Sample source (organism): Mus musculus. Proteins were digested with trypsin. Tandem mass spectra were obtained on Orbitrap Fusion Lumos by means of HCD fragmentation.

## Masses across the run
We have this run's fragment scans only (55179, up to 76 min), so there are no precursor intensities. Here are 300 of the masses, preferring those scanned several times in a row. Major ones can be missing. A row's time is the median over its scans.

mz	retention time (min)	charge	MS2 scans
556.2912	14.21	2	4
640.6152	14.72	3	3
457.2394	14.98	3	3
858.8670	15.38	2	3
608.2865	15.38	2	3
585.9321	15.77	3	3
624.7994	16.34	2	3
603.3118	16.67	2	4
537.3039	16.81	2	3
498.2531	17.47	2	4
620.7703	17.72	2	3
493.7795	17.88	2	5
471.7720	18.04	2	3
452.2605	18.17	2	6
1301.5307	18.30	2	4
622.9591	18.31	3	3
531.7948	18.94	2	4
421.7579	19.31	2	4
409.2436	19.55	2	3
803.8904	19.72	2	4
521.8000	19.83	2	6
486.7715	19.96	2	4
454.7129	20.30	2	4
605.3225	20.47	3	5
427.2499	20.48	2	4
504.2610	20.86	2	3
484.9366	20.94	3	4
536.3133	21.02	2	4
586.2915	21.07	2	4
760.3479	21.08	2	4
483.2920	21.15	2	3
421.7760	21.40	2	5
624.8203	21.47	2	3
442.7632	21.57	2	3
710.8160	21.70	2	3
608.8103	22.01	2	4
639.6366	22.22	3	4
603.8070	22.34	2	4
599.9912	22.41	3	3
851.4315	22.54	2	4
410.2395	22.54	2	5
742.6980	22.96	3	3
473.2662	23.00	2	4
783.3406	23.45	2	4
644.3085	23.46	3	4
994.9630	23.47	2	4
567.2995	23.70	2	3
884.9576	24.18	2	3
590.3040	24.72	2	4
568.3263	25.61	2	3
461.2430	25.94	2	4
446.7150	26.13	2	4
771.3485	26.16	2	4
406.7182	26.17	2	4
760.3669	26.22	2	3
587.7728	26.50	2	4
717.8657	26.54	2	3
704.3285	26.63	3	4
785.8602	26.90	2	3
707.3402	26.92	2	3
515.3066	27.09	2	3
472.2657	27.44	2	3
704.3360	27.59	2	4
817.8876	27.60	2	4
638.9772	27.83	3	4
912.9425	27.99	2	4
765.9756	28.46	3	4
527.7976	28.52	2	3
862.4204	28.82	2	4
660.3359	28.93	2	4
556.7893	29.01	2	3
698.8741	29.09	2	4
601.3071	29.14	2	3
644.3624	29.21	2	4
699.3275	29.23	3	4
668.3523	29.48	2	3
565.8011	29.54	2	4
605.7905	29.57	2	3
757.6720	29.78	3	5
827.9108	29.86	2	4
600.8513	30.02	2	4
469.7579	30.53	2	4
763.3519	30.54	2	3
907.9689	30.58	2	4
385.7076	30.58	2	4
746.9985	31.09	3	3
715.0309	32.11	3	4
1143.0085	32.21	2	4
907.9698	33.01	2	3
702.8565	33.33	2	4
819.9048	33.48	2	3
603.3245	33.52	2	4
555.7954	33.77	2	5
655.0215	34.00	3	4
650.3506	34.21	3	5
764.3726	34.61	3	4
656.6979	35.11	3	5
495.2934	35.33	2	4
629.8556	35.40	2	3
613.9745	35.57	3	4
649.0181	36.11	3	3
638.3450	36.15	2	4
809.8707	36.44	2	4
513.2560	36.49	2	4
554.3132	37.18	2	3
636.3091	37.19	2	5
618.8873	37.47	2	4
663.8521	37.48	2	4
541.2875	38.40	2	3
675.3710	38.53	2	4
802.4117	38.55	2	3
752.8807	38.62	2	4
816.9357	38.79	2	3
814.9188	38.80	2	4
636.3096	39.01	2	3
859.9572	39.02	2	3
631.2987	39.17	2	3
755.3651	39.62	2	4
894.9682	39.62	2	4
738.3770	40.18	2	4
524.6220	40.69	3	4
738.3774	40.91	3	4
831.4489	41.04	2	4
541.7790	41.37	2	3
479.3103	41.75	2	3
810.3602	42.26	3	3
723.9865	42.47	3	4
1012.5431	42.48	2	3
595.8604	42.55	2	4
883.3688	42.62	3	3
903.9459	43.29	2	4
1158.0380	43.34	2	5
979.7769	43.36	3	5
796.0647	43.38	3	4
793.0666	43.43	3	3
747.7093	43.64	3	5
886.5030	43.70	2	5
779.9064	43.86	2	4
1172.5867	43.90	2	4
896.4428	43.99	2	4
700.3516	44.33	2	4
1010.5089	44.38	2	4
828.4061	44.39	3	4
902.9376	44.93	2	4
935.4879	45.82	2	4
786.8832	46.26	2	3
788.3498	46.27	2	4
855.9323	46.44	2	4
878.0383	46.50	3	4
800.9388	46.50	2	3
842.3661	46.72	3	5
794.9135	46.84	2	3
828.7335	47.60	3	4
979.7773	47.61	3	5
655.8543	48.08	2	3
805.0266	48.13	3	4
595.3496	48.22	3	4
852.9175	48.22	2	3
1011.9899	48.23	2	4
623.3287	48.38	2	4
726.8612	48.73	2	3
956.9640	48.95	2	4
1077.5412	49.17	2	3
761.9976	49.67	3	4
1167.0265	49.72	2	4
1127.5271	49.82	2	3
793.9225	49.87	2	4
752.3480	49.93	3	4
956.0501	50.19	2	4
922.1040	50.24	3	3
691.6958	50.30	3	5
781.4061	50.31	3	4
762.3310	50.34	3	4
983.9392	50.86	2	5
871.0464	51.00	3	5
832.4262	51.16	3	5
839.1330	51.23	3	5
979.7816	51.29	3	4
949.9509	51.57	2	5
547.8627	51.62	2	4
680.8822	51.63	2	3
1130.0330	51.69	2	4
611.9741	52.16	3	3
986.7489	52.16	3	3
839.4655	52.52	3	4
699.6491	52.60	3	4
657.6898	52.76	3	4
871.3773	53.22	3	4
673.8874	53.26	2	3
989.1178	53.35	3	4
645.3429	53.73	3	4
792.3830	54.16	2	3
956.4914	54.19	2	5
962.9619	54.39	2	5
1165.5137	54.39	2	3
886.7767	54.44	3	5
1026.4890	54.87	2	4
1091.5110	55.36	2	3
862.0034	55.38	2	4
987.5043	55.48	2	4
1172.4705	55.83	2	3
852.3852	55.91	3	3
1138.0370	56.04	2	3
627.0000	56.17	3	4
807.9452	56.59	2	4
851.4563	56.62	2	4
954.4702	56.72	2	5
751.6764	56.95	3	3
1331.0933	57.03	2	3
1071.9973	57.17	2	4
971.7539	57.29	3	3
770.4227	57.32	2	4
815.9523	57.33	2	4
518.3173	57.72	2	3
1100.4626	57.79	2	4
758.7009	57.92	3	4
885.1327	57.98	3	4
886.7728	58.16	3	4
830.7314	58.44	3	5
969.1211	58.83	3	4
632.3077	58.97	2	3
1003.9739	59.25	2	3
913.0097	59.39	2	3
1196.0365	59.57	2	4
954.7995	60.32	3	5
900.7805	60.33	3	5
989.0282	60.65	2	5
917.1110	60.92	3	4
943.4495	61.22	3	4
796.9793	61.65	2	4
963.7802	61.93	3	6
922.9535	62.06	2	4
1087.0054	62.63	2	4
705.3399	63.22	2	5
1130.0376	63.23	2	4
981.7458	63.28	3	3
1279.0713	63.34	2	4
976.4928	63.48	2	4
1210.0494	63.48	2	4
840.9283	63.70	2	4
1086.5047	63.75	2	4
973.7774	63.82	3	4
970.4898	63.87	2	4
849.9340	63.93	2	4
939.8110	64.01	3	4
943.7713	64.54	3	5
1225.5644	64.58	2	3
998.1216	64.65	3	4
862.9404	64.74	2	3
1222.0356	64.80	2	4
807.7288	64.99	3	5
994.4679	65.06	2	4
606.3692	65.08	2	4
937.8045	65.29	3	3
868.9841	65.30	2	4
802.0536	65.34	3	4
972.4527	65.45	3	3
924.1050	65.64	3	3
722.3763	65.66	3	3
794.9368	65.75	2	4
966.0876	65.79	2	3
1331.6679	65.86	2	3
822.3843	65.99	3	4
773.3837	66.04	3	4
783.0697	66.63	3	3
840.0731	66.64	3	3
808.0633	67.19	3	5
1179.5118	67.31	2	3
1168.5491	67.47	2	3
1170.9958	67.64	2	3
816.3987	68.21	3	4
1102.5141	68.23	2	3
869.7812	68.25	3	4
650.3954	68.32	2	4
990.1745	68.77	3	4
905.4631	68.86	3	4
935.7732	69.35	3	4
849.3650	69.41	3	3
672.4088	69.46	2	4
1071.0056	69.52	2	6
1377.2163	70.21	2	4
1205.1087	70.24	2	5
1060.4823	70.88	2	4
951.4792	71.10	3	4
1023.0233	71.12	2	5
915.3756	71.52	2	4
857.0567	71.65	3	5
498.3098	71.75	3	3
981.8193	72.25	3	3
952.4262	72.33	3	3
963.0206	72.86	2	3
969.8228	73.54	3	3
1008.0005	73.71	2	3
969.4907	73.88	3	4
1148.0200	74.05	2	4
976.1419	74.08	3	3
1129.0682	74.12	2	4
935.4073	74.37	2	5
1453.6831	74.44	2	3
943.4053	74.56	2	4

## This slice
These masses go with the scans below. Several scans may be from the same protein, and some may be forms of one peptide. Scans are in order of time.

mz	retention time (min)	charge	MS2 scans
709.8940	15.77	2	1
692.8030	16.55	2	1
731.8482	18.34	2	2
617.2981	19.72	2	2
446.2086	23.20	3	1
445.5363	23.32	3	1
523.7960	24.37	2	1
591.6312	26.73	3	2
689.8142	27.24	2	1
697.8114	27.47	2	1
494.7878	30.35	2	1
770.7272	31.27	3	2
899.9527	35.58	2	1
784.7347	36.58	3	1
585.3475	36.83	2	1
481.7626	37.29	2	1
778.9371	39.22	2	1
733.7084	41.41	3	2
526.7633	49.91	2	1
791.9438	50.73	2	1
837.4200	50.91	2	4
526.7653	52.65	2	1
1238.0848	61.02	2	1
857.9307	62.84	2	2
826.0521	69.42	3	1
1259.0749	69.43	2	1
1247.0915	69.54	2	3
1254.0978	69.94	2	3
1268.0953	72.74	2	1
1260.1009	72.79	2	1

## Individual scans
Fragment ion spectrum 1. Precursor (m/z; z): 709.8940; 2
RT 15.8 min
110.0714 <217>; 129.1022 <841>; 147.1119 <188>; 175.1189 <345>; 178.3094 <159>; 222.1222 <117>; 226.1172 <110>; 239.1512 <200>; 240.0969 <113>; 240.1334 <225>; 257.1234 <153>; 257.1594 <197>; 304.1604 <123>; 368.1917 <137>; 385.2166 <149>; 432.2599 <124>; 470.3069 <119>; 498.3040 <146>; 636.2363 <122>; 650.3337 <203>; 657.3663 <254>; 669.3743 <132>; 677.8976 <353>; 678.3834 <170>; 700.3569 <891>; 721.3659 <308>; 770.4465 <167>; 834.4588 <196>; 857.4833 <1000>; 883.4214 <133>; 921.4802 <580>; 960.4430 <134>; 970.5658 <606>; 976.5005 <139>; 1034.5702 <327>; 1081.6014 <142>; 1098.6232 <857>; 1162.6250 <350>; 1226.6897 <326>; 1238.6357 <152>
Annotation:
y1 +R: 175.1189
y5: 650.3337
y6 +A: 721.3659
y7 +L: 834.4588
y8 +S: 921.4802
y9 +I: 1034.5702
y10 +Q: 1162.6250
b2 +KQ: 257.1594
b3 +Q: 385.2166
b4 +I: 498.3040
y6-CH4SO: 657.3663
y7-CH4SO: 770.4465
y8-CH4SO: 857.4833
y9-CH4SO: 970.5658
y10-CH4SO: 1098.6232
y11-CH4SO: 1226.6897
b2-H2O: 239.1512
b2-NH3: 240.1334
b3-NH3: 368.1917
b10-CH4SO: 1081.6014
a4: 470.3069
precursor-CH4SO²⁺: 677.8976
Candidate peptides: {"KQQISLATQM(ox)VR": 0.99}

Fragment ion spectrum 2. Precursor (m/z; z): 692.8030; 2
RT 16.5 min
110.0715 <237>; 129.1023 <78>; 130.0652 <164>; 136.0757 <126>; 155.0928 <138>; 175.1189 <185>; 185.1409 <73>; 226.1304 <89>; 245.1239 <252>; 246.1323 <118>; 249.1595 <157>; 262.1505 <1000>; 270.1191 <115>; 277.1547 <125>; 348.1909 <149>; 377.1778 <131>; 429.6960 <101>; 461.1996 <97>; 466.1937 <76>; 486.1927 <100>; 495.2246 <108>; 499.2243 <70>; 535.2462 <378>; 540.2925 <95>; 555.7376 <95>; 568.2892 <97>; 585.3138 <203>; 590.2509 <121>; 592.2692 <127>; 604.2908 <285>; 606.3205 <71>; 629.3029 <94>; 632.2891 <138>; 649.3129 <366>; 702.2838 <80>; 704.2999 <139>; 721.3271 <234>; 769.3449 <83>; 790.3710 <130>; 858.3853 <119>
Annotation: -
Candidate peptides: unidentified

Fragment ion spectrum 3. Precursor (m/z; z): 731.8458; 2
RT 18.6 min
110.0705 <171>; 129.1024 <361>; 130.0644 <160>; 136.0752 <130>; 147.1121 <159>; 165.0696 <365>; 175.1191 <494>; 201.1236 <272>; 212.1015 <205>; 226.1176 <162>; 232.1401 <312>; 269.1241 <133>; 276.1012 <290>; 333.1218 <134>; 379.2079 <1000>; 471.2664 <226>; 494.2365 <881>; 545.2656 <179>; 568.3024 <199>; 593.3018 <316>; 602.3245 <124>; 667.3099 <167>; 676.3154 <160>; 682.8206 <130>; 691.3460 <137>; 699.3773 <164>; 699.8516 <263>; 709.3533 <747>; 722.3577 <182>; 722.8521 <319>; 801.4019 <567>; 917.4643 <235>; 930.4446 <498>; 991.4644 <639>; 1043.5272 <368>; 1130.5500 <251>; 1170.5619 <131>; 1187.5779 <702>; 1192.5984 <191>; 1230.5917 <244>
Annotation:
y1 +R: 175.1191
y3 +GF: 379.2079
y4 +N(deam): 494.2365
y5 +V: 593.3018
y7 +AH: 801.4019
y8 +E: 930.4446
y9 +L: 1043.5272
y10 +S: 1130.5500
y11 +G: 1187.5779
b2 +M(ox)Q: 276.1012
b3 +G: 333.1218
y11-NH3: 1170.5619
b2-CH4SO: 212.1015
b3-CH4SO: 269.1241
SL internal: 201.1236
immonium H: 110.0705
Candidate peptides: {"M(ox)QGSLEAHVN(deam)GFR": 0.90}

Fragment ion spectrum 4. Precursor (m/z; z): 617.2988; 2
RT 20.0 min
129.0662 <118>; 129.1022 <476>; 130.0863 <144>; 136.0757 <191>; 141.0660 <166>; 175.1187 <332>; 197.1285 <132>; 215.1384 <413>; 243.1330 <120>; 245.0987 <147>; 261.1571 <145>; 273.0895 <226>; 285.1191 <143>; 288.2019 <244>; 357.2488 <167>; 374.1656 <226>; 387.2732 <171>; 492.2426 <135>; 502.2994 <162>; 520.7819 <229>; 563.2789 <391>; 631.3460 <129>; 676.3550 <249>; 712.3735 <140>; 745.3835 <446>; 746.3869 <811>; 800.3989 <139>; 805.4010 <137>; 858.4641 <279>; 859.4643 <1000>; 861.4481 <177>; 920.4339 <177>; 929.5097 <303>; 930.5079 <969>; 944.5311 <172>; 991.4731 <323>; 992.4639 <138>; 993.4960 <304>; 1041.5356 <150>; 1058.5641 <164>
Annotation:
y5: 492.2426
y6 +A: 563.2789
y7 +I: 676.3550
y8 +E: 805.4010
y9 +D: 920.4339
y10 +A: 991.4731
b2 +EL: 243.1330
y1-H2O: 129.1022
y1-NH3: 130.0863
a2: 215.1384
Candidate peptides: {"ELADEIANSSGK": 0.99}

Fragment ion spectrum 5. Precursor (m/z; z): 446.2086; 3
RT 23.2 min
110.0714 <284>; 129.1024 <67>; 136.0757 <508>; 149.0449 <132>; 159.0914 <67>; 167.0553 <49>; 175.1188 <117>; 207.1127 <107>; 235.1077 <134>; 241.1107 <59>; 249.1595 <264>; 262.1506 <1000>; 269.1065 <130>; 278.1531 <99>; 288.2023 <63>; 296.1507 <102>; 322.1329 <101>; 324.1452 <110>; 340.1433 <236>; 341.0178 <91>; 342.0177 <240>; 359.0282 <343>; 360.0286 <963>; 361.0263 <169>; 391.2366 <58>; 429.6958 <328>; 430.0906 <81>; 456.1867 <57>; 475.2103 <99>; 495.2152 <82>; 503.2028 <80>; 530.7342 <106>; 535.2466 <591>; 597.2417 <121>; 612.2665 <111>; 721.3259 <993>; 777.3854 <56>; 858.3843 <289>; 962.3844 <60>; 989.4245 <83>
Annotation:
y1 +R: 175.1188
y2 +S: 262.1506
y5 +GTD: 535.2466
y6 +W: 721.3259
y7 +H: 858.3843
y7²⁺: 429.6958
y8 +M: 989.4245
y8²⁺: 495.2152
y9²⁺ +A: 530.7342
y10²⁺ +Y: 612.2665
a2: 249.1595
YA-CO internal: 207.1127
YA internal: 235.1077
MH-CO internal: 241.1107
MH internal: 269.1065
HW-CO internal: 296.1507
HW internal: 324.1452
AMH internal: 340.1433
YAMH internal: 503.2028
immonium H: 110.0714
immonium Y: 136.0757
immonium W: 159.0914
Candidate peptides: {"IYAMHWGTDSR": 0.99}

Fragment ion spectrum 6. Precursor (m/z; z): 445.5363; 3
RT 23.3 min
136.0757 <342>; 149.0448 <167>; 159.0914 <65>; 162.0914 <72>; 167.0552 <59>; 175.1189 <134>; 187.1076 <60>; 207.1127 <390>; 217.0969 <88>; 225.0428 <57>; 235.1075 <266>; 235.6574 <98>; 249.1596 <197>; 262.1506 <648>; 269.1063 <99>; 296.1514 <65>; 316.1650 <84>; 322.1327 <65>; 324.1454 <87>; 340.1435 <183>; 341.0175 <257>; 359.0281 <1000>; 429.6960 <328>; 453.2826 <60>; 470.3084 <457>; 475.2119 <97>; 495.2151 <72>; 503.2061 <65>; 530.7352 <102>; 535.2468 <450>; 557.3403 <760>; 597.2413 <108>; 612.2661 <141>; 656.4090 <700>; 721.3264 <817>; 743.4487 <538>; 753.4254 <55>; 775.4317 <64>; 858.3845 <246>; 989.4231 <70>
Annotation: -
Candidate peptides: unknown

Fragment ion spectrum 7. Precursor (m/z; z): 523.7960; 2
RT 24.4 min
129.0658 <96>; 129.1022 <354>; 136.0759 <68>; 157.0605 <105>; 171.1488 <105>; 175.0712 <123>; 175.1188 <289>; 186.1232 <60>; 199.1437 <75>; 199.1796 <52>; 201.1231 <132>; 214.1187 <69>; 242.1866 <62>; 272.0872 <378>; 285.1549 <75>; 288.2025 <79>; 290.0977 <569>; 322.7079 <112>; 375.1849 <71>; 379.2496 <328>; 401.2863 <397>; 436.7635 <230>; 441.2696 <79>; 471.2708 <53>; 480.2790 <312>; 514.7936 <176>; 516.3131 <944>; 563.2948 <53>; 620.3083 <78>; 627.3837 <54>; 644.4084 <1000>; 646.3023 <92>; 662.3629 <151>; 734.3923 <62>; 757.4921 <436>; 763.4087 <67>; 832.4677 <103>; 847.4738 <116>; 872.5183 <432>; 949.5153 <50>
Annotation:
y1 +R: 175.1188
y2 +L: 288.2025
y3 +L: 401.2863
b6: 646.3023
precursor-H2O²⁺: 514.7936
Candidate peptides: {"ELQTSSLLR": 0.90}

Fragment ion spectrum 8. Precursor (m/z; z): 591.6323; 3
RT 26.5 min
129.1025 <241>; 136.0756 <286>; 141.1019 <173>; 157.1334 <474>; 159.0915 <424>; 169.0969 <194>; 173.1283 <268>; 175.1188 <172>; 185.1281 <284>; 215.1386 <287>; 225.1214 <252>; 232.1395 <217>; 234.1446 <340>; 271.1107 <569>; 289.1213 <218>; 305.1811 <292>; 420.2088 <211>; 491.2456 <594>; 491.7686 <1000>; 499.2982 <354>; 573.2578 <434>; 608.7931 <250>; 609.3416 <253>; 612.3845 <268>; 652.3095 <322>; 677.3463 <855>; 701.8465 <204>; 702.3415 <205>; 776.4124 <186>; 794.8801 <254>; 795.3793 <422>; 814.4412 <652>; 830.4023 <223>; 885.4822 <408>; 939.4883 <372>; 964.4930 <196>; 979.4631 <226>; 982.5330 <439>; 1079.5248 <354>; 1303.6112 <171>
Annotation:
y2 +SK: 234.1446
y3 +A: 305.1811
y4 +D: 420.2088
y5 +A: 491.2456
y7 +SV: 677.3463
y8 +V: 776.4124
y10 +ST: 964.4930
y11 +D: 1079.5248
y12²⁺ +H: 608.7931
y13 +S: 1303.6112
y13²⁺: 652.3095
y14²⁺ +V: 701.8465
y15²⁺ +W: 794.8801
y16²⁺ +A: 830.4023
b2 +LA: 185.1281
y1-H2O: 129.1025
b9-H2O: 979.4631
a2: 157.1334
immonium W: 159.0915
y15²⁺ 13C: 795.3793
Candidate peptides: {"LAWVSHDSTVSVADASK": 0.99}
Probable second peptide in the scan: SIPASDLPQVR/2 at m/z 591.83, with y1 175.1188, y4 499.2982, y5 612.3845, y7 814.4412, y8 885.4822, y9 982.5330

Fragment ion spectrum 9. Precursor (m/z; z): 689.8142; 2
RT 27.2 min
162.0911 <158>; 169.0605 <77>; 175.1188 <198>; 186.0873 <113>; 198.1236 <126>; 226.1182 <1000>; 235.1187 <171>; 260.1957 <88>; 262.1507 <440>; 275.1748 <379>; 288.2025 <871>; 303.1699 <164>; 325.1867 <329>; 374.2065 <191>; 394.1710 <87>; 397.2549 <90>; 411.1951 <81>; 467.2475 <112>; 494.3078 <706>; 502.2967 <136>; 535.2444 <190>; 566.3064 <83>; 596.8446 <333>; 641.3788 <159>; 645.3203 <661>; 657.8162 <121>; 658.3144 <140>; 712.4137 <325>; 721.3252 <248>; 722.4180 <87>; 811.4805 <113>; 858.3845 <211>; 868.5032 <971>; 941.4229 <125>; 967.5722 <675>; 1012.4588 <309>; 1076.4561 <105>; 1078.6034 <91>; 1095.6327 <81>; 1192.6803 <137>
Relative to scan 5, the neutral mass is about 42.01 Da heavier. Recurring here: scan 5's y1, y2, y5, y6 and y7.
Annotation:
y1 +R: 175.1188
y2 +S: 262.1507
y5 +GTD: 535.2444
y6 +W: 721.3252
y7 +H: 858.3845
y9 +AM(ox): 1076.4561
b2 +(+26)-IY: 303.1699
b3 +A: 374.2065
y8-CH4SO: 941.4229
y9-CH4SO: 1012.4588
a2: 275.1748
precursor-CH4SO²⁺: 657.8162
precursor-CH4SO²⁺ 13C: 658.3144
Candidate peptides: {"(+26)-IYAM(ox)HWGTDSR": 0.85}

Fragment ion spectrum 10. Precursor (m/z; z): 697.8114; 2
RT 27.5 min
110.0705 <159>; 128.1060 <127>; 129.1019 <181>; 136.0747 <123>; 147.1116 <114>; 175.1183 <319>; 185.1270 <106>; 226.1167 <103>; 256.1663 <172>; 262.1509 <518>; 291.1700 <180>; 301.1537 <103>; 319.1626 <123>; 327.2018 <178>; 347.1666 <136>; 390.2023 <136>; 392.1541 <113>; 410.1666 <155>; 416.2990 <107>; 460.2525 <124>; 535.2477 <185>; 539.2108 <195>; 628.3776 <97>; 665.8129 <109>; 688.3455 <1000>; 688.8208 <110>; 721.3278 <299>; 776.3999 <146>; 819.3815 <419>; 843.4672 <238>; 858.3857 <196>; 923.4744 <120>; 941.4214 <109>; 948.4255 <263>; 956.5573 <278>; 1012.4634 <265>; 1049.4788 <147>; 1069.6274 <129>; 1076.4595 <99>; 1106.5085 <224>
Relative to scan 9, the neutral mass is about 15.99 Da heavier. The peaks in common include that scan's y1, y2, y5, y6, y7 and y9. Shifted by that mass: that scan's b2 to 319.1626, b3 to 390.2023.
Annotation:
y1 +R: 175.1183
y2 +S: 262.1509
y5 +GTD: 535.2477
y6 +W: 721.3278
y7 +H: 858.3857
y9 +AM(ox): 1076.4595
b2 +(ac)-IY: 319.1626
b3 +A: 390.2023
y8-CH4SO: 941.4214
y9-CH4SO: 1012.4634
b2-H2O: 301.1537
a1: 128.1060
a2: 291.1700
precursor-CH4SO²⁺: 665.8129
immonium H: 110.0705
immonium Y: 136.0747
Candidate peptides: {"(ac)-IYAM(ox)HWGTDSR": 0.85}

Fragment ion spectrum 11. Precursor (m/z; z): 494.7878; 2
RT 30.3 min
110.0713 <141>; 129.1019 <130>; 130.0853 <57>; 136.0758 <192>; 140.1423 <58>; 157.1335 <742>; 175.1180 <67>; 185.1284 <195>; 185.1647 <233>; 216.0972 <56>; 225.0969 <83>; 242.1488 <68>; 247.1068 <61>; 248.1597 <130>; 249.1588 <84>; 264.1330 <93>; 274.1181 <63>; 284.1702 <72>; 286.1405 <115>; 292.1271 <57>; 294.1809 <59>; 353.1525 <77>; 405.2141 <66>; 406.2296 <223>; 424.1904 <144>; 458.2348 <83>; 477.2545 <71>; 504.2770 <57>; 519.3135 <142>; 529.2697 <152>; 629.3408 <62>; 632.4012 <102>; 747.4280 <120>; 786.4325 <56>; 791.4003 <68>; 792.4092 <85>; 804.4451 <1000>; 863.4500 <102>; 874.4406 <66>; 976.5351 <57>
Annotation:
y2 +TK: 248.1597
y4 +SA: 406.2296
y5 +I: 519.3135
y6 +L: 632.4012
y7 +D: 747.4280
y8 +G: 804.4451
b2 +AL: 185.1284
b3 +G: 242.1488
y1-H2O: 129.1019
y1-NH3: 130.0853
y8-H2O: 786.4325
a2: 157.1335
LGD internal: 286.1405
Candidate peptides: {"ALGDLISATK": 0.99}

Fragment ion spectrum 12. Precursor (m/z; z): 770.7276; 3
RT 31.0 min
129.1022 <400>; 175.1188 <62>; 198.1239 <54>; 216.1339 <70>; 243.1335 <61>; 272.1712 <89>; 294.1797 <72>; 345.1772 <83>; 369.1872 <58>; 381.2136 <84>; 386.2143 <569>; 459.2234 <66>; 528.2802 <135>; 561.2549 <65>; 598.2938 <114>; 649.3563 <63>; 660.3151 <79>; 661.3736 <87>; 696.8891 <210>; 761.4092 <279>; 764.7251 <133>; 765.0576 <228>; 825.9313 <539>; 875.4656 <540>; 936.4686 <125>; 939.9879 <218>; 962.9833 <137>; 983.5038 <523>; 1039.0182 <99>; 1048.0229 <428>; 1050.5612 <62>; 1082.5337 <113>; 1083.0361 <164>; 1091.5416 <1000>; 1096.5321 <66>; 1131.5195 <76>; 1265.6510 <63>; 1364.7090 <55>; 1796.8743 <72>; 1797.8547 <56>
Annotation:
y1 +R: 175.1188
y2 +P: 272.1712
y3 +N: 386.2143
y5 +PD: 598.2938
y12²⁺: 661.3736
y13²⁺ +A: 696.8891
y14²⁺ +E: 761.4092
y15²⁺ +E: 825.9313
y16²⁺ +V: 875.4656
y17²⁺ +E: 939.9879
y18²⁺ +S: 983.5038
y19²⁺ +E: 1048.0229
y20²⁺ +S: 1091.5416
b2 +KS: 216.1339
b3 +E: 345.1772
b5 +SE: 561.2549
b6 +V: 660.3151
b11: 1131.5195
b18²⁺: 962.9833
y3-NH3: 369.1872
y8-NH3: 936.4686
y19-H2O²⁺: 1039.0182
y20-H2O²⁺: 1082.5337
y20-NH3²⁺: 1083.0361
b2-H2O: 198.1239
precursor-H2O³⁺: 764.7251
precursor-NH3³⁺: 765.0576
Candidate peptides: {"KSESEVEEAAAIIAQRPDNPR": 0.99}

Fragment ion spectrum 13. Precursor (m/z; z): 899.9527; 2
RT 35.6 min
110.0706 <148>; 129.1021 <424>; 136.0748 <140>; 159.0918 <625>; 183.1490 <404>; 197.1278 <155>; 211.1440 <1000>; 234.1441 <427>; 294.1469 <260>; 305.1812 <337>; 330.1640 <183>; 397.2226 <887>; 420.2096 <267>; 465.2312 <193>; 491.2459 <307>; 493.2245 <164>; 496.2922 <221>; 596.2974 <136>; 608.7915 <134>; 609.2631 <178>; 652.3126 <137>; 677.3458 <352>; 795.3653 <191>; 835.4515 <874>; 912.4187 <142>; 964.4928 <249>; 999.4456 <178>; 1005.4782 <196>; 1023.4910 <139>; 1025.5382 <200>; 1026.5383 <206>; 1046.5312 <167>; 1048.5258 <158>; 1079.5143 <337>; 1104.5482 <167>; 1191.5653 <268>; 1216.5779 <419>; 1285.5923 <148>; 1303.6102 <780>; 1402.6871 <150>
Against scan 8, this peptide measures about 26.02 Da heavier. The peaks in common include scan 8's y4, y5, y7, y10, y11, y12²⁺, y13 and y13²⁺. Moved by the same mass: that scan's b2 to 211.1440.
Annotation:
y2 +SK: 234.1441
y3 +A: 305.1812
y4 +D: 420.2096
y5 +A: 491.2459
y7 +SV: 677.3458
y10 +STV: 964.4928
y11 +D: 1079.5143
y12 +H: 1216.5779
y12²⁺: 608.7915
y13 +S: 1303.6102
y13²⁺: 652.3126
y14 +V: 1402.6871
b2 +(+26)-LA: 211.1440
b3 +W: 397.2226
b4 +V: 496.2922
b9: 1023.4910
y1-H2O: 129.1021
y13-H2O: 1285.5923
b9-H2O: 1005.4782
b10-H2O: 1104.5482
b11-H2O: 1191.5653
b11-H2O²⁺: 596.2974
a2: 183.1490
immonium H: 110.0706
immonium W: 159.0918
Candidate peptides: {"(+26)-LAWVSHDSTVSVADASK": 0.85}

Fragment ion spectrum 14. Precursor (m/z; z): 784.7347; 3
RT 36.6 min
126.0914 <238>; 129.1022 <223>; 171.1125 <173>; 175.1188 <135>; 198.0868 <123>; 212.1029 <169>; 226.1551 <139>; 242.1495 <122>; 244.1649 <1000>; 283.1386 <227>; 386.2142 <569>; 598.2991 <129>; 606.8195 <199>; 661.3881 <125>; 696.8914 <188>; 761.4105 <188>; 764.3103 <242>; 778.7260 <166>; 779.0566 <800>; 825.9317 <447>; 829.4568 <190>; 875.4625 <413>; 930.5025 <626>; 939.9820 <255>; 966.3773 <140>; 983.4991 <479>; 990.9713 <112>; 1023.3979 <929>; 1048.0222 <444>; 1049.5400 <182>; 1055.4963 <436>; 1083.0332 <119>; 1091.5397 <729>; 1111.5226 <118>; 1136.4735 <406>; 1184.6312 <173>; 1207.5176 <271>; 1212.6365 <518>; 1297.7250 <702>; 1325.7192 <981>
Against scan 12, the neutral mass is about 42.02 Da heavier. Shared peaks include scan 12's y13²⁺, y14²⁺, y15²⁺, y16²⁺, y17²⁺, y18²⁺, y19²⁺ and y20²⁺.
Annotation:
y1 +R: 175.1188
y3 +NP: 386.2142
y5 +PD: 598.2991
y13²⁺: 696.8914
y14²⁺ +E: 761.4105
y15²⁺ +E: 825.9317
y16²⁺ +V: 875.4625
y17²⁺ +E: 939.9820
y18²⁺ +S: 983.4991
y19²⁺ +E: 1048.0222
y20²⁺ +S: 1091.5397
b1 +(ac)-K: 171.1125
y9-NH3: 1049.5400
y20-NH3²⁺: 1083.0332
precursor-H2O³⁺: 778.7260
precursor-NH3³⁺: 779.0566
Candidate peptides: {"(ac)-KSESEVEEAAAIIAQRPDNPR": 0.90}

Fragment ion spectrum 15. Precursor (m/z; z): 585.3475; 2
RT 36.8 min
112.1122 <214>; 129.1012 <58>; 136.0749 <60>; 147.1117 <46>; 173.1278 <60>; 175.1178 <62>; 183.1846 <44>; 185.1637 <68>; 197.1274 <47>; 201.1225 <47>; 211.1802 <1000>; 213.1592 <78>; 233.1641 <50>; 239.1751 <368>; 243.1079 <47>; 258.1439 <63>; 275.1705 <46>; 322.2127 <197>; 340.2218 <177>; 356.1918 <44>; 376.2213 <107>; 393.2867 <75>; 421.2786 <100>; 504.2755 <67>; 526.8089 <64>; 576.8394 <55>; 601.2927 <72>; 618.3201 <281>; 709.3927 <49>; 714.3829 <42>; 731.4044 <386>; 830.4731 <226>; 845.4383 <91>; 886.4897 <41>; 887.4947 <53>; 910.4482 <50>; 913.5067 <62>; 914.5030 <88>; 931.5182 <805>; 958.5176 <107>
Annotation:
y1 +K: 147.1117
y2 +Q: 275.1705
y3 +T: 376.2213
y4 +Q: 504.2755
y5 +N: 618.3201
y6 +I: 731.4044
y7 +V: 830.4731
y8 +T: 931.5182
b2 +(+26)-VL: 239.1751
b3 +T: 340.2218
y1-H2O: 129.1012
y2-NH3: 258.1439
y5-NH3: 601.2927
y6-NH3: 714.3829
y8-H2O: 913.5067
y8-NH3: 914.5030
b3-H2O: 322.2127
b4-H2O: 421.2786
a2: 211.1802
precursor-NH3²⁺: 576.8394
TV-CO internal: 173.1278
VI-CO internal: 185.1637
TV internal: 201.1225
VI internal: 213.1592
NQ internal: 243.1079
INQ internal: 356.1918
Candidate peptides: {"(+26)-VLTVINQTQK": 0.65}

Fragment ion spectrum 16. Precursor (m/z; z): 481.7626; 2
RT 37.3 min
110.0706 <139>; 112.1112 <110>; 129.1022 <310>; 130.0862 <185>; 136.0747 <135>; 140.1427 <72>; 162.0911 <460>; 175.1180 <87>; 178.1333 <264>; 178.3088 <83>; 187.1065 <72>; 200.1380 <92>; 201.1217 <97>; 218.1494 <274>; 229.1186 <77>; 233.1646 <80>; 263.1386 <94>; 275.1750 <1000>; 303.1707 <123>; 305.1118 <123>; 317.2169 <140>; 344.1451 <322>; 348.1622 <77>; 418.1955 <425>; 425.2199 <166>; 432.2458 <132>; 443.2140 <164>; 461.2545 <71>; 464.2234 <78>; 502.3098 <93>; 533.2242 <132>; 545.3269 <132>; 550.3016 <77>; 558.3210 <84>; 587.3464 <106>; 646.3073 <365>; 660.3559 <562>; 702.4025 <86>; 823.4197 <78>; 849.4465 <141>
Annotation:
y2 +AK: 218.1494
y3 +V: 317.2169
y4 +D: 432.2458
y5 +I: 545.3269
y6 +D: 660.3559
y7 +Y: 823.4197
b2 +(+26)-LY: 303.1707
b3 +D: 418.1955
b5 +ID: 646.3073
y1-H2O: 129.1022
y1-NH3: 130.0862
y2-H2O: 200.1380
y2-NH3: 201.1217
a1: 112.1112
a2: 275.1750
DI internal: 229.1186
DID internal: 344.1451
DIDV internal: 443.2140
immonium Y: 136.0747
Candidate peptides: {"(+26)-LYDIDVAK": 0.90}

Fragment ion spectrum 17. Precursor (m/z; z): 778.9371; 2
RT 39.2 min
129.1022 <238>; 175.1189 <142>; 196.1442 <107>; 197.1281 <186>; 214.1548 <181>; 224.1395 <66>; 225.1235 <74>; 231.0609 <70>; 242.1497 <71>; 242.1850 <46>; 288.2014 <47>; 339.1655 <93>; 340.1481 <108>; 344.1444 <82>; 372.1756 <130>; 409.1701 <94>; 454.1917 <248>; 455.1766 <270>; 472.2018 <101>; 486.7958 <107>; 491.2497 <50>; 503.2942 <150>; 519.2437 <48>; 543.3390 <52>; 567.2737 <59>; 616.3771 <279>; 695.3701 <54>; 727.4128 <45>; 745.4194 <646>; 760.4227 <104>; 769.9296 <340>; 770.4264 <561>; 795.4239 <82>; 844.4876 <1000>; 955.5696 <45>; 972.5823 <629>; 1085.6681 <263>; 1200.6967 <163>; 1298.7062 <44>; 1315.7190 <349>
Annotation:
y1 +R: 175.1189
y2 +L: 288.2014
y4 +SQ: 503.2942
y5 +L: 616.3771
y6 +E: 745.4194
y7 +V: 844.4876
y8 +K: 972.5823
y8²⁺: 486.7958
y9 +L: 1085.6681
y9²⁺: 543.3390
y10 +D: 1200.6967
y11 +D: 1315.7190
b2 +QL: 242.1497
b4 +DD: 472.2018
y6-H2O: 727.4128
b2-H2O: 224.1395
b2-NH3: 225.1235
b3-H2O: 339.1655
b3-NH3: 340.1481
b4-H2O: 454.1917
b4-NH3: 455.1766
b5-H2O: 567.2737
b6-H2O: 695.3701
b7-NH3: 795.4239
a2: 214.1548
precursor-H2O²⁺: 769.9296
precursor-NH3²⁺: 770.4264
DD internal: 231.0609
LK internal: 242.1850
LDD internal: 344.1444
Candidate peptides: {"QLDDLKVELSQLR": 0.99}

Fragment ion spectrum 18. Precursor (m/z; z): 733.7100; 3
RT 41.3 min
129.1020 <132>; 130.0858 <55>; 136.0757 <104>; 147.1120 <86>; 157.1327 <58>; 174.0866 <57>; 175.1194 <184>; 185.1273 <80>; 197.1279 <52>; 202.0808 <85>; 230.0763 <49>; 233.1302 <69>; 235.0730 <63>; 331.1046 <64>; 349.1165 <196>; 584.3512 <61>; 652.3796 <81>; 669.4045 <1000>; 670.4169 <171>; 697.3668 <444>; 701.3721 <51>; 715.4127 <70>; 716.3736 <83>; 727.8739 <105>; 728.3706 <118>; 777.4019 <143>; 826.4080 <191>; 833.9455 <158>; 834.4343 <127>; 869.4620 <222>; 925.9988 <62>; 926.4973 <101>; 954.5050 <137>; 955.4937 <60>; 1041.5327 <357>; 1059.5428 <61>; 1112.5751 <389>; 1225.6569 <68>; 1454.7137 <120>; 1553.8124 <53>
Annotation:
y1 +R: 175.1194
y5: 697.3668
y6 +E: 826.4080
y7 +K: 954.5050
y8 +S: 1041.5327
y9 +A: 1112.5751
y10 +L: 1225.6569
y12 +DN: 1454.7137
y12²⁺: 727.8739
y13 +V: 1553.8124
y13²⁺: 777.4019
y14²⁺ +L: 833.9455
y15²⁺ +A: 869.4620
y16²⁺ +I: 925.9988
b2 +NS: 202.0808
b3 +M(ox): 349.1165
b3-H2O: 331.1046
b7-NH3: 728.3706
a2: 174.0866
IA-CO internal: 157.1327
IA internal: 185.1273
DN internal: 230.0763
SM(ox) internal: 235.0730
immonium Y: 136.0757
y16²⁺ 13C: 926.4973
Candidate peptides: {"NSM(ox)IALVDNLASKEPYYVR": 0.99}

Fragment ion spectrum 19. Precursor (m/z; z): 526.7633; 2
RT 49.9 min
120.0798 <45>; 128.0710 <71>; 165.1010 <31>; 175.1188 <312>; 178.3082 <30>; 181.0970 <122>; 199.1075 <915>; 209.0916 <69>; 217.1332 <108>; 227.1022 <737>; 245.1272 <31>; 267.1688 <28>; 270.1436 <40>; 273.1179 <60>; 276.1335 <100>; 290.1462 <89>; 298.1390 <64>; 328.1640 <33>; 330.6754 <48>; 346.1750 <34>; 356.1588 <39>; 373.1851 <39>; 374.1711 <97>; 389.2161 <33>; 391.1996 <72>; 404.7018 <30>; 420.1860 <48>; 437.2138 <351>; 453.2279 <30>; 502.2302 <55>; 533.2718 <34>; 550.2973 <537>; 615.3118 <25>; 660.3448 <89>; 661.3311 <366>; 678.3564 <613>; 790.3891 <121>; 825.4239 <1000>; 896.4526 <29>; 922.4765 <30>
Annotation:
y1 +R: 175.1188
y3 +ES: 391.1996
b3 +QYQ: 420.1860
b5 +QL: 661.3311
y2-NH3: 245.1272
y3-H2O: 373.1851
y3-NH3: 374.1711
y5-NH3: 615.3118
y7-H2O²⁺: 453.2279
Candidate peptides: {"QYQQLESR isolated at M+1": 0.55}

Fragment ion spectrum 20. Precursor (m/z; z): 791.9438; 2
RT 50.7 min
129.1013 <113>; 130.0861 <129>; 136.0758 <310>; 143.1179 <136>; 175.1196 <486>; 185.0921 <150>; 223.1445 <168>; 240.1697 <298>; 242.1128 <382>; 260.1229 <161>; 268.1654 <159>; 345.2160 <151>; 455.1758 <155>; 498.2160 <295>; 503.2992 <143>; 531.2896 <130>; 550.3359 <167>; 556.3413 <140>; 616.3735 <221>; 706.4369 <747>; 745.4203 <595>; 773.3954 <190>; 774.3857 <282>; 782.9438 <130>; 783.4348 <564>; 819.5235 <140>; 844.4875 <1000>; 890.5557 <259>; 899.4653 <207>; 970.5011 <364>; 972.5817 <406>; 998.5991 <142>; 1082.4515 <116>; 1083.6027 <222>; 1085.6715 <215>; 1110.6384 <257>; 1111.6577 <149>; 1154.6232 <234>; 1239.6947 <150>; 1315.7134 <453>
Relative to scan 17, the neutral mass is about 26.01 Da heavier. Shared peaks include that scan's y1, y4, y5, y6, y7, y8, y9 and y11. Moved by the same mass: scan 17's b2 to 268.1654, b4 to 498.2160.
Annotation:
y1 +R: 175.1196
y4 +SQL: 503.2992
y5 +L: 616.3735
y6 +E: 745.4203
y7 +V: 844.4875
y8 +K: 972.5817
y9 +L: 1085.6715
y11 +DD: 1315.7134
b2 +(+26)-QL: 268.1654
b4 +DD: 498.2160
a2: 240.1697
precursor-H2O²⁺: 782.9438
precursor-NH3²⁺: 783.4348
Candidate peptides: {"(+26)-QLDDLKVELSQLR": 0.85}

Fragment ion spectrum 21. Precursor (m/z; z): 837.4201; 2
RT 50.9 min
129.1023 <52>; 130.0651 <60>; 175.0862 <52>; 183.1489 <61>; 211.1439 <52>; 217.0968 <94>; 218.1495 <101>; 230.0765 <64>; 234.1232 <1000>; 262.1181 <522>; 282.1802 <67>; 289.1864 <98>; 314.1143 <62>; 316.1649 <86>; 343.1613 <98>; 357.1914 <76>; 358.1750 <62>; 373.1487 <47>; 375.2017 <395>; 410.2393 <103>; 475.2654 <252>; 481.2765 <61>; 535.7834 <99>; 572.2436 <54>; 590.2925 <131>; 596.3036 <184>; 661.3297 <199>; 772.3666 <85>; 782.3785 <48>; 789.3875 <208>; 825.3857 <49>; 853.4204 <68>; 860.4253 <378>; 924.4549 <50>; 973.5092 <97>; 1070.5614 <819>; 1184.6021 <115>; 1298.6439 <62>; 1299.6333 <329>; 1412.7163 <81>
Annotation:
y2 +AK: 218.1495
y3 +A: 289.1864
y4 +W: 475.2654
y5 +D: 590.2925
y6 +A: 661.3297
y7 +Q: 789.3875
y8 +A: 860.4253
y9 +L: 973.5092
y10 +P: 1070.5614
y10²⁺: 535.7834
y11 +N: 1184.6021
y12 +N(deam): 1299.6333
y13 +I: 1412.7163
b2 +NF: 262.1181
b3 +I: 375.2017
y1-H2O: 129.1023
y7-NH3: 772.3666
b3-H2O: 357.1914
b3-NH3: 358.1750
a2: 234.1232
PL-CO internal: 183.1489
PL internal: 211.1439
N(deam)N internal: 230.0765
PLA internal: 282.1802
IN(deam)N internal: 343.1613
ADW internal: 373.1487
PLAQ internal: 410.2393
PLAQA internal: 481.2765
PLAQAD internal: 596.3036
Candidate peptides: {"NFIN(deam)NPLAQADWAAK": 0.95}

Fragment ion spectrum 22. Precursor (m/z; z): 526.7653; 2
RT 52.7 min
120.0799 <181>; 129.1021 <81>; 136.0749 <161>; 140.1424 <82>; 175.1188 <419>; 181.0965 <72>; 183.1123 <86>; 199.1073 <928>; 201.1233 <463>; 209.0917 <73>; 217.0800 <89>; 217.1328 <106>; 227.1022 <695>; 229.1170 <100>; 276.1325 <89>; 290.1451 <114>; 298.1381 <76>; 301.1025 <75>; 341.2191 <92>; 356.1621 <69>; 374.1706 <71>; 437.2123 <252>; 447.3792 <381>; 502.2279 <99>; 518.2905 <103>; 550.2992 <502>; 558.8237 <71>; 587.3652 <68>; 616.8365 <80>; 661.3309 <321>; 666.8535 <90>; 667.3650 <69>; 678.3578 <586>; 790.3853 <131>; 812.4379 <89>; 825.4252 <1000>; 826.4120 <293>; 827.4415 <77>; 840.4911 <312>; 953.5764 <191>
Annotation:
y1 +R: 175.1188
b5: 661.3309
b6 +E: 790.3853
b3-NH3: 374.1706
immonium F: 120.0799
Candidate peptides: {"KFDNRESR isolated at M+1": 0.40, "M(ox)SAPVIFDR isolated at M+1": 0.15}

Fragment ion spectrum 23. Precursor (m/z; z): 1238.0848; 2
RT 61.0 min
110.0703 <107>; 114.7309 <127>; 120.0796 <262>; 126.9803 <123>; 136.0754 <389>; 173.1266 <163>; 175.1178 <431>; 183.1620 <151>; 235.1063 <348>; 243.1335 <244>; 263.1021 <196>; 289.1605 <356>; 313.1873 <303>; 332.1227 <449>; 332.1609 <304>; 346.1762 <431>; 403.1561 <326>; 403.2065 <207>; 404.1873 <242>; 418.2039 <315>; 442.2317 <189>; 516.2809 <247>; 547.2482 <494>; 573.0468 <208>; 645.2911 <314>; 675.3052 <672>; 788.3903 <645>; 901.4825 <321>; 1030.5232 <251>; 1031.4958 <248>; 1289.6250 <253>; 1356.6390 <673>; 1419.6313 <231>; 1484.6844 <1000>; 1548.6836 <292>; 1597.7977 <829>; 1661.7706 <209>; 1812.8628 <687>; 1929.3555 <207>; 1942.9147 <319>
Annotation:
y1 +R: 175.1178
y2 +N: 289.1605
y3 +E: 418.2039
y4 +E: 547.2482
y5 +Q: 675.3052
y6 +L: 788.3903
y7 +L: 901.4825
y8 +E: 1030.5232
y11 +D(-h2o)TQ: 1356.6390
y12 +Q: 1484.6844
y13 +L: 1597.7977
y15 +SQ: 1812.8628
b2 +DF: 263.1021
b3-H2O: 332.1227
b4-H2O: 403.1561
b6-H2O: 645.2911
a2: 235.1063
LE internal: 243.1335
immonium F: 120.0796
Candidate peptides: {"DFSALESQLQD(-h2o)TQELLQEENR": 0.55, "DFSALESQLQDT(-h2o)QELLQEENR": 0.35}

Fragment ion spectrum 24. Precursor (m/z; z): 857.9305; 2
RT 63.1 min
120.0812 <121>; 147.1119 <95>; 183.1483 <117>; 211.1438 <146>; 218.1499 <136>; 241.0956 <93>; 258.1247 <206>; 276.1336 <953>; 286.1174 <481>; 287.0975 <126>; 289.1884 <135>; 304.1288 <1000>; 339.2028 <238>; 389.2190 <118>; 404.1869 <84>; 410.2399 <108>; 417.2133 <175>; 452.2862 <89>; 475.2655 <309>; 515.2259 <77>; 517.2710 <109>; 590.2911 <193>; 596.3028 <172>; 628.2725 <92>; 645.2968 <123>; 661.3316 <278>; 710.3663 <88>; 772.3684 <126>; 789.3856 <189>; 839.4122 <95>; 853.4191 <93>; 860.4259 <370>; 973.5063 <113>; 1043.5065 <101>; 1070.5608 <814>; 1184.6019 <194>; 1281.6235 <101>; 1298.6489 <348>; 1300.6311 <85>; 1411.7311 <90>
Against scan 21, this peptide measures about 41.02 Da heavier. Shared peaks include scan 21's y4, y5, y6, y7, y8, y9, y10 and y11.
Annotation:
y1 +K: 147.1119
y2 +A: 218.1499
y3 +A: 289.1884
y4 +W: 475.2655
y5 +D: 590.2911
y6 +A: 661.3316
y7 +Q: 789.3856
y8 +A: 860.4259
y9 +L: 973.5063
y10 +P: 1070.5608
y11 +N: 1184.6019
y12 +N: 1298.6489
y13 +I: 1411.7311
b2 +(ac)-NF: 304.1288
b3 +I: 417.2133
b5 +NN: 645.2968
y7-NH3: 772.3684
y12-NH3: 1281.6235
b2-H2O: 286.1174
b5-NH3: 628.2725
a2: 276.1336
a3: 389.2190
PL-CO internal: 183.1483
PL internal: 211.1438
WA internal: 258.1247
PLAQ internal: 410.2399
PLAQAD internal: 596.3028
immonium F: 120.0812
Candidate peptides: {"(ac)-NFINNPLAQADWAAK": 0.75}

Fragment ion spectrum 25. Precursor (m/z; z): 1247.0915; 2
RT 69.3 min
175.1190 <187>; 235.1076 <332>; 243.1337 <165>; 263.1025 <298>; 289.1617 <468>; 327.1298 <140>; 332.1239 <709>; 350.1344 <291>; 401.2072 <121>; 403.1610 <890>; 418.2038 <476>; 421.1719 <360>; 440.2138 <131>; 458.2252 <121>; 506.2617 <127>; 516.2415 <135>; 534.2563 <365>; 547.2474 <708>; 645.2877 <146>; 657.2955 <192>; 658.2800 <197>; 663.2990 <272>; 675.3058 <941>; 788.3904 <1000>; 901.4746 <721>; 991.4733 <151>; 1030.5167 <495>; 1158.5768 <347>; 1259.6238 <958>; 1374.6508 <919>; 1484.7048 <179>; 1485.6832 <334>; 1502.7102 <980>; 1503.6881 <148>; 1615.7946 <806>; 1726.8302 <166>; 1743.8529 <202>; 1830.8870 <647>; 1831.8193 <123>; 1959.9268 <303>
Annotation:
y1 +R: 175.1190
y2 +N: 289.1617
y3 +E: 418.2038
y4 +E: 547.2474
y5 +Q: 675.3058
y6 +L: 788.3904
y7 +L: 901.4746
y8 +E: 1030.5167
y9 +Q: 1158.5768
y10 +T: 1259.6238
y11 +D: 1374.6508
y12 +Q: 1502.7102
y13 +L: 1615.7946
y14 +Q: 1743.8529
y15 +S: 1830.8870
y16 +E: 1959.9268
b2 +DF: 263.1025
b3 +S: 350.1344
b4 +A: 421.1719
b5 +L: 534.2563
b6 +E: 663.2990
b9 +SQL: 991.4733
y5-H2O: 657.2955
y5-NH3: 658.2800
y12-H2O: 1484.7048
y12-NH3: 1485.6832
y14-NH3: 1726.8302
b3-H2O: 332.1239
b4-H2O: 403.1610
b5-H2O: 516.2415
b6-H2O: 645.2877
a2: 235.1076
a5: 506.2617
LE internal: 243.1337
LESQ internal: 458.2252
Candidate peptides: {"DFSALESQLQDTQELLQEENR": 0.99}

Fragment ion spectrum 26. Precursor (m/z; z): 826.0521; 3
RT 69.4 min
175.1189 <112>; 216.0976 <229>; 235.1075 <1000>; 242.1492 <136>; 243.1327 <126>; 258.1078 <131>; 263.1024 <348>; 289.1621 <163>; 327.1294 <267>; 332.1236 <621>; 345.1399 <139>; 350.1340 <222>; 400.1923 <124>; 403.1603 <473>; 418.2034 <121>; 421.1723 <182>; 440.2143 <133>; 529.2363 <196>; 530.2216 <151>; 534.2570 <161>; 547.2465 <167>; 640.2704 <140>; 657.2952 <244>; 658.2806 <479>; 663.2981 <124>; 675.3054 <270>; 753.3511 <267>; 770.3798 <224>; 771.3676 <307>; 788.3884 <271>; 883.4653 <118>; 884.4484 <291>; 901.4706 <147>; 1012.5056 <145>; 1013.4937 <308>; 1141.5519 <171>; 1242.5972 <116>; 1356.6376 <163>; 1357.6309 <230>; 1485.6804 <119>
Annotation: -
Candidate peptides: no reliable match

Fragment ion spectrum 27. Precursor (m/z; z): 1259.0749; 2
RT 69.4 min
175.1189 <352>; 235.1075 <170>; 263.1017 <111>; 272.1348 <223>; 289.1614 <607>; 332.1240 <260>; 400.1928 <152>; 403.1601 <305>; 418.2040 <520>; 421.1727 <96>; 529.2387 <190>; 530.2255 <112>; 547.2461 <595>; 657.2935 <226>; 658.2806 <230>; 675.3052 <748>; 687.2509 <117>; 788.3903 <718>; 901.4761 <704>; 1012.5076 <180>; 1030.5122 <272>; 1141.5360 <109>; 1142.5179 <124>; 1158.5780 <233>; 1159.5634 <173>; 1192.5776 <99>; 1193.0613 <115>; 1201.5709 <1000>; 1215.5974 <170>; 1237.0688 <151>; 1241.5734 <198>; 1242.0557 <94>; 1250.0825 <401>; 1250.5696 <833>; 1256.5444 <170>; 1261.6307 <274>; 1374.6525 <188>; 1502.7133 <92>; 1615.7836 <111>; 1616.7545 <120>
Relative to scan 25, this peptide measures about 23.97 Da heavier. Shared peaks include scan 25's y5, y6, y7, y8, y9, y11, y12 and y13. Moved by the same mass: scan 25's b6 to 687.2509.
Annotation:
y1 +R: 175.1189
y2 +N: 289.1614
y3 +E: 418.2040
y4 +E: 547.2461
y5 +Q: 675.3052
y6 +L: 788.3903
y7 +L: 901.4761
y8 +E: 1030.5122
y9 +Q: 1158.5780
y11 +DT: 1374.6525
y12 +Q: 1502.7133
y13 +L: 1615.7836
y20²⁺: 1201.5709
b2 +DF: 263.1017
b4 +SA: 421.1727
b6 +LE(al): 687.2509
y2-NH3: 272.1348
y3-H2O: 400.1928
y4-H2O: 529.2387
y4-NH3: 530.2255
y5-H2O: 657.2935
y5-NH3: 658.2806
y8-H2O: 1012.5076
y9-NH3: 1141.5360
y20-NH3²⁺: 1193.0613
b3-H2O: 332.1240
b4-H2O: 403.1601
a2: 235.1075
precursor-H2O²⁺: 1250.0825
precursor-NH3²⁺: 1250.5696
Candidate peptides: {"DFSALESQLQDTQELLQEENR with an aluminium ion in place of three protons (+23.958 Da) (unlocalised)": 0.90}

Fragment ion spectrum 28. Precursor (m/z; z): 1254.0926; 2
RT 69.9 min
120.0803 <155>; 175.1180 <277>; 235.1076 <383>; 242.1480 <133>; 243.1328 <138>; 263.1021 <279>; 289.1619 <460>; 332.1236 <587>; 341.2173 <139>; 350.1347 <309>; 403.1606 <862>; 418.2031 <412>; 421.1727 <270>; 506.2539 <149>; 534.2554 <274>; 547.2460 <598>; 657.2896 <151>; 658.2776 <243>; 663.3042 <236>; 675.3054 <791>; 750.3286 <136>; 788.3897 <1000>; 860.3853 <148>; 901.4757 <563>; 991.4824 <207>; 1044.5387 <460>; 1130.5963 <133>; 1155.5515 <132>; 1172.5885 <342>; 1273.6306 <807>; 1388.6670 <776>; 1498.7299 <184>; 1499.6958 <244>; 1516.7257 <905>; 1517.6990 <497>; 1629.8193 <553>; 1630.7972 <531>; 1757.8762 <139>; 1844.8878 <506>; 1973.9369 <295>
Compared with scan 25, the neutral mass is about 14.00 Da heavier. The peaks in common include scan 25's b9, y1, y2, y3, y4, y5, y6 and y7. Shifted by that mass: that scan's y8 to 1044.5387, y9 to 1172.5885, y10 to 1273.6306, y11 to 1388.6670, y12 to 1516.7257.
Annotation:
y1 +R: 175.1180
y2 +N: 289.1619
y3 +E: 418.2031
y4 +E: 547.2460
y5 +Q: 675.3054
y6 +L: 788.3897
y7 +L: 901.4757
y8 +E(me): 1044.5387
y9 +Q: 1172.5885
y10 +T: 1273.6306
y11 +D: 1388.6670
y12 +Q: 1516.7257
y13 +L: 1629.8193
y14 +Q: 1757.8762
y15 +S: 1844.8878
y16 +E: 1973.9369
b2 +DF: 263.1021
b3 +S: 350.1347
b4 +A: 421.1727
b5 +L: 534.2554
b6 +E: 663.3042
b7 +S: 750.3286
b9 +QL: 991.4824
y5-H2O: 657.2896
y5-NH3: 658.2776
y9-NH3: 1155.5515
y12-H2O: 1498.7299
y12-NH3: 1499.6958
b3-H2O: 332.1236
b4-H2O: 403.1606
b8-H2O: 860.3853
a2: 235.1076
QL internal: 242.1480
LE internal: 243.1328
immonium F: 120.0803
Candidate peptides: {"DFSALESQLQDTQE(me)LLQEENR": 0.90}

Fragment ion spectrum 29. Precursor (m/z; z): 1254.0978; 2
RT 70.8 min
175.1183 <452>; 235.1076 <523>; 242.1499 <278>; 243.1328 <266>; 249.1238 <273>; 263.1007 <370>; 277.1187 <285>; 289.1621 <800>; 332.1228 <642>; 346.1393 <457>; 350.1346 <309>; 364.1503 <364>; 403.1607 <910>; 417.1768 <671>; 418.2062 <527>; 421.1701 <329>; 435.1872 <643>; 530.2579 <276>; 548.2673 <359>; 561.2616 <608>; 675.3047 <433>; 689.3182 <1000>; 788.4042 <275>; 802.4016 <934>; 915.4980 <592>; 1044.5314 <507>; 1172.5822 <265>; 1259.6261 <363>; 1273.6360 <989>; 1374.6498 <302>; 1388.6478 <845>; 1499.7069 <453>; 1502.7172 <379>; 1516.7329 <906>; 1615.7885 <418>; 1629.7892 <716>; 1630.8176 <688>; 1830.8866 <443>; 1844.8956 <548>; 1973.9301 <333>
Same precursor as scan 28. A modification may sit on another residue here, which would move the fragments between the two sites. Shared peaks include scan 28's y8, y9, y10, y11, y12, y13, y15 and y16.
Annotation:
y1 +R: 175.1183
y2 +N: 289.1621
y3 +E: 418.2062
y4 +E(me): 561.2616
y5 +Q: 689.3182
y6 +L: 802.4016
y7 +L: 915.4980
y8 +E: 1044.5314
y9 +Q: 1172.5822
y10 +T: 1273.6360
y11 +D: 1388.6478
y12 +Q: 1516.7329
y13 +L: 1629.7892
y15 +SQ: 1844.8956
y16 +E: 1973.9301
b2 +DF: 263.1007
b3 +S: 350.1346
b4 +A: 421.1701
y12-NH3: 1499.7069
b3-H2O: 332.1228
b4-H2O: 403.1607
a2: 235.1076
QL internal: 242.1499
LE internal: 243.1328
Candidate peptides: {"DFSALESQLQDTQELLQE(me)ENR": 0.80, "DFSALESQLQDTQELLQEE(me)NR": 0.05}

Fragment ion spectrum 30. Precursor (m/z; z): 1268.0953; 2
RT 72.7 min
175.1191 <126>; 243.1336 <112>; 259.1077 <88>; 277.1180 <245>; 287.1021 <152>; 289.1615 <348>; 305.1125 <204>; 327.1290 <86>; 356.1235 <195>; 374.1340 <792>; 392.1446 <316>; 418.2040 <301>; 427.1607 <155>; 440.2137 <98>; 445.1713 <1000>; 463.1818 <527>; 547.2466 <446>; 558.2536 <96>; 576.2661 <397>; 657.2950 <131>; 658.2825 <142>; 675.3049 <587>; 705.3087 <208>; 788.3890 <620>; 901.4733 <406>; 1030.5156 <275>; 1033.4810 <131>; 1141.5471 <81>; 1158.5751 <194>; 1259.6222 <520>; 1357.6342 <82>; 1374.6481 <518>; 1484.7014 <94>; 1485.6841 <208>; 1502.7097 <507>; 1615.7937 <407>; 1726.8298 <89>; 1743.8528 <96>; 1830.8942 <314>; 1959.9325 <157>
Compared with scan 25, the neutral mass is about 42.01 Da heavier. Shared peaks include that scan's y9, y10, y11, y12, y13, y14, y15 and y16. Moved by the same mass: that scan's b2 to 305.1125, b3 to 392.1446, b4 to 463.1818, b5 to 576.2661, b6 to 705.3087.
Annotation:
y1 +R: 175.1191
y2 +N: 289.1615
y3 +E: 418.2040
y4 +E: 547.2466
y5 +Q: 675.3049
y6 +L: 788.3890
y7 +L: 901.4733
y8 +E: 1030.5156
y9 +Q: 1158.5751
y10 +T: 1259.6222
y11 +D: 1374.6481
y12 +Q: 1502.7097
y13 +L: 1615.7937
y14 +Q: 1743.8528
y15 +S: 1830.8942
y16 +E: 1959.9325
b2 +(ac)-DF: 305.1125
b3 +S: 392.1446
b4 +A: 463.1818
b5 +L: 576.2661
b6 +E: 705.3087
b9 +SQL: 1033.4810
y5-H2O: 657.2950
y5-NH3: 658.2825
y9-NH3: 1141.5471
y11-NH3: 1357.6342
y12-H2O: 1484.7014
y12-NH3: 1485.6841
y14-NH3: 1726.8298
b2-H2O: 287.1021
b3-H2O: 374.1340
b4-H2O: 445.1713
b5-H2O: 558.2536
a2: 277.1180
LE internal: 243.1336
Candidate peptides: {"(ac)-DFSALESQLQDTQELLQEENR": 0.85}

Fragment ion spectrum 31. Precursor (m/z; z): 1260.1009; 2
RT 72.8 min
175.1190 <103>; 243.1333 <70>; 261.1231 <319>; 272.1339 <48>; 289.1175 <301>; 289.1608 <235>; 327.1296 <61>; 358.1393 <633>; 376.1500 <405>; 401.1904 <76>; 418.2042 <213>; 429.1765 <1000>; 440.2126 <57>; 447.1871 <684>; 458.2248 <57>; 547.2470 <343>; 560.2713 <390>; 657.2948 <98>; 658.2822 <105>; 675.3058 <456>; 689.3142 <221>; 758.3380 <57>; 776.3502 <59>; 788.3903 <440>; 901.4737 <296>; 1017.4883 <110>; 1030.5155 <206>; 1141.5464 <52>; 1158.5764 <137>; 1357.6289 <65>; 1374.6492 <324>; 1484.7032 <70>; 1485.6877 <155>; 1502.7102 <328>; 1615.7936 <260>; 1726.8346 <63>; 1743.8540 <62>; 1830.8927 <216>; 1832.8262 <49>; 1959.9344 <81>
Relative to scan 25, this peptide measures about 26.02 Da heavier. The peaks in common include scan 25's y8, y9, y11, y12, y13, y14, y15 and y16. Shifted by that mass: that scan's b2 to 289.1175, b3 to 376.1500, b4 to 447.1871, b5 to 560.2713, b6 to 689.3142.
Annotation:
y1 +R: 175.1190
y2 +N: 289.1608
y3 +E: 418.2042
y4 +E: 547.2470
y5 +Q: 675.3058
y6 +L: 788.3903
y7 +L: 901.4737
y8 +E: 1030.5155
y9 +Q: 1158.5764
y11 +DT: 1374.6492
y12 +Q: 1502.7102
y13 +L: 1615.7936
y14 +Q: 1743.8540
y15 +S: 1830.8927
y16 +E: 1959.9344
b2 +(+26)-DF: 289.1175
b3 +S: 376.1500
b4 +A: 447.1871
b5 +L: 560.2713
b6 +E: 689.3142
b7 +S: 776.3502
b9 +QL: 1017.4883
y2-NH3: 272.1339
y5-H2O: 657.2948
y5-NH3: 658.2822
y9-NH3: 1141.5464
y11-NH3: 1357.6289
y12-H2O: 1484.7032
y12-NH3: 1485.6877
y14-NH3: 1726.8346
b3-H2O: 358.1393
b4-H2O: 429.1765
b7-H2O: 758.3380
a2: 261.1231
LE internal: 243.1333
LESQ internal: 458.2248
Candidate peptides: {"(+26)-DFSALESQLQDTQELLQEENR": 0.90}

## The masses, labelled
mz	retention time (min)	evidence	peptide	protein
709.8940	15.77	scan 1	KQQISLATQM(ox)VR	-
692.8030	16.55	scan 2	unknown	-
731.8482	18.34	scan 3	M(ox)QGSLEAHVN(deam)GFR	Supt16h
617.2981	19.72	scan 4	ELADEIANSSGK	-
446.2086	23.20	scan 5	IYAMHWGTDSR	Gnb2 (or a close relative)
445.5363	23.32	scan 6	unknown	-
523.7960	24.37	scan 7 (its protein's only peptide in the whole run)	ELQTSSLLR	Pgr15l (rests on one peptide)
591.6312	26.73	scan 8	LAWVSHDSTVSVADASK	Arpc1a
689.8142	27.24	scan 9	(+26)-IYAM(ox)HWGTDSR	Gnb2 (or a close relative)
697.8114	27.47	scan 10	(ac)-IYAM(ox)HWGTDSR	Gnb2 (or a close relative)
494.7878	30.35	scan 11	ALGDLISATK	-
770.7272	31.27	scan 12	KSESEVEEAAAIIAQRPDNPR	-
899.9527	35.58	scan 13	(+26)-LAWVSHDSTVSVADASK	Arpc1a
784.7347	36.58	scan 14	(ac)-KSESEVEEAAAIIAQRPDNPR	-
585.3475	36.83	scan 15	(+26)-VLTVINQTQK (uncertain)	Rpl35, if the peptide is right
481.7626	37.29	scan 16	(+26)-LYDIDVAK	Rpl23a
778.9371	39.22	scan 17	QLDDLKVELSQLR	Rpl35
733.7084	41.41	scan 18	NSM(ox)IALVDNLASKEPYYVR	-
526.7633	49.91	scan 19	QYQQLESR isolated at M+1 (uncertain)	-
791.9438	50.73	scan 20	(+26)-QLDDLKVELSQLR	Rpl35
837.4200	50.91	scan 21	NFIN(deam)NPLAQADWAAK	-
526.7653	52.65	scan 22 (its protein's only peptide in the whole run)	KFDNRESR isolated at M+1 (only a guess)	Predicted gene 5893 (A0AAA9WW42), if the peptide is right (rests on one peptide)
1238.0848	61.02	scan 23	DFSALESQLQD(-h2o)TQELLQEENR (site uncertain)	-
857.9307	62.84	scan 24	(ac)-NFINNPLAQADWAAK (uncertain)	-
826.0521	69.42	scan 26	unknown	-
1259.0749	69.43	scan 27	DFSALESQLQDTQELLQEENR, carrying an aluminium ion in place of three protons (+23.958 Da) at an undetermined site	-
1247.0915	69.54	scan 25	DFSALESQLQDTQELLQEENR	-
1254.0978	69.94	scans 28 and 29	DFSALESQLQDTQE(me)LLQEENR	-
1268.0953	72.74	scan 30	(ac)-DFSALESQLQDTQELLQEENR	-
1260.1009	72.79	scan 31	(+26)-DFSALESQLQDTQELLQEENR	-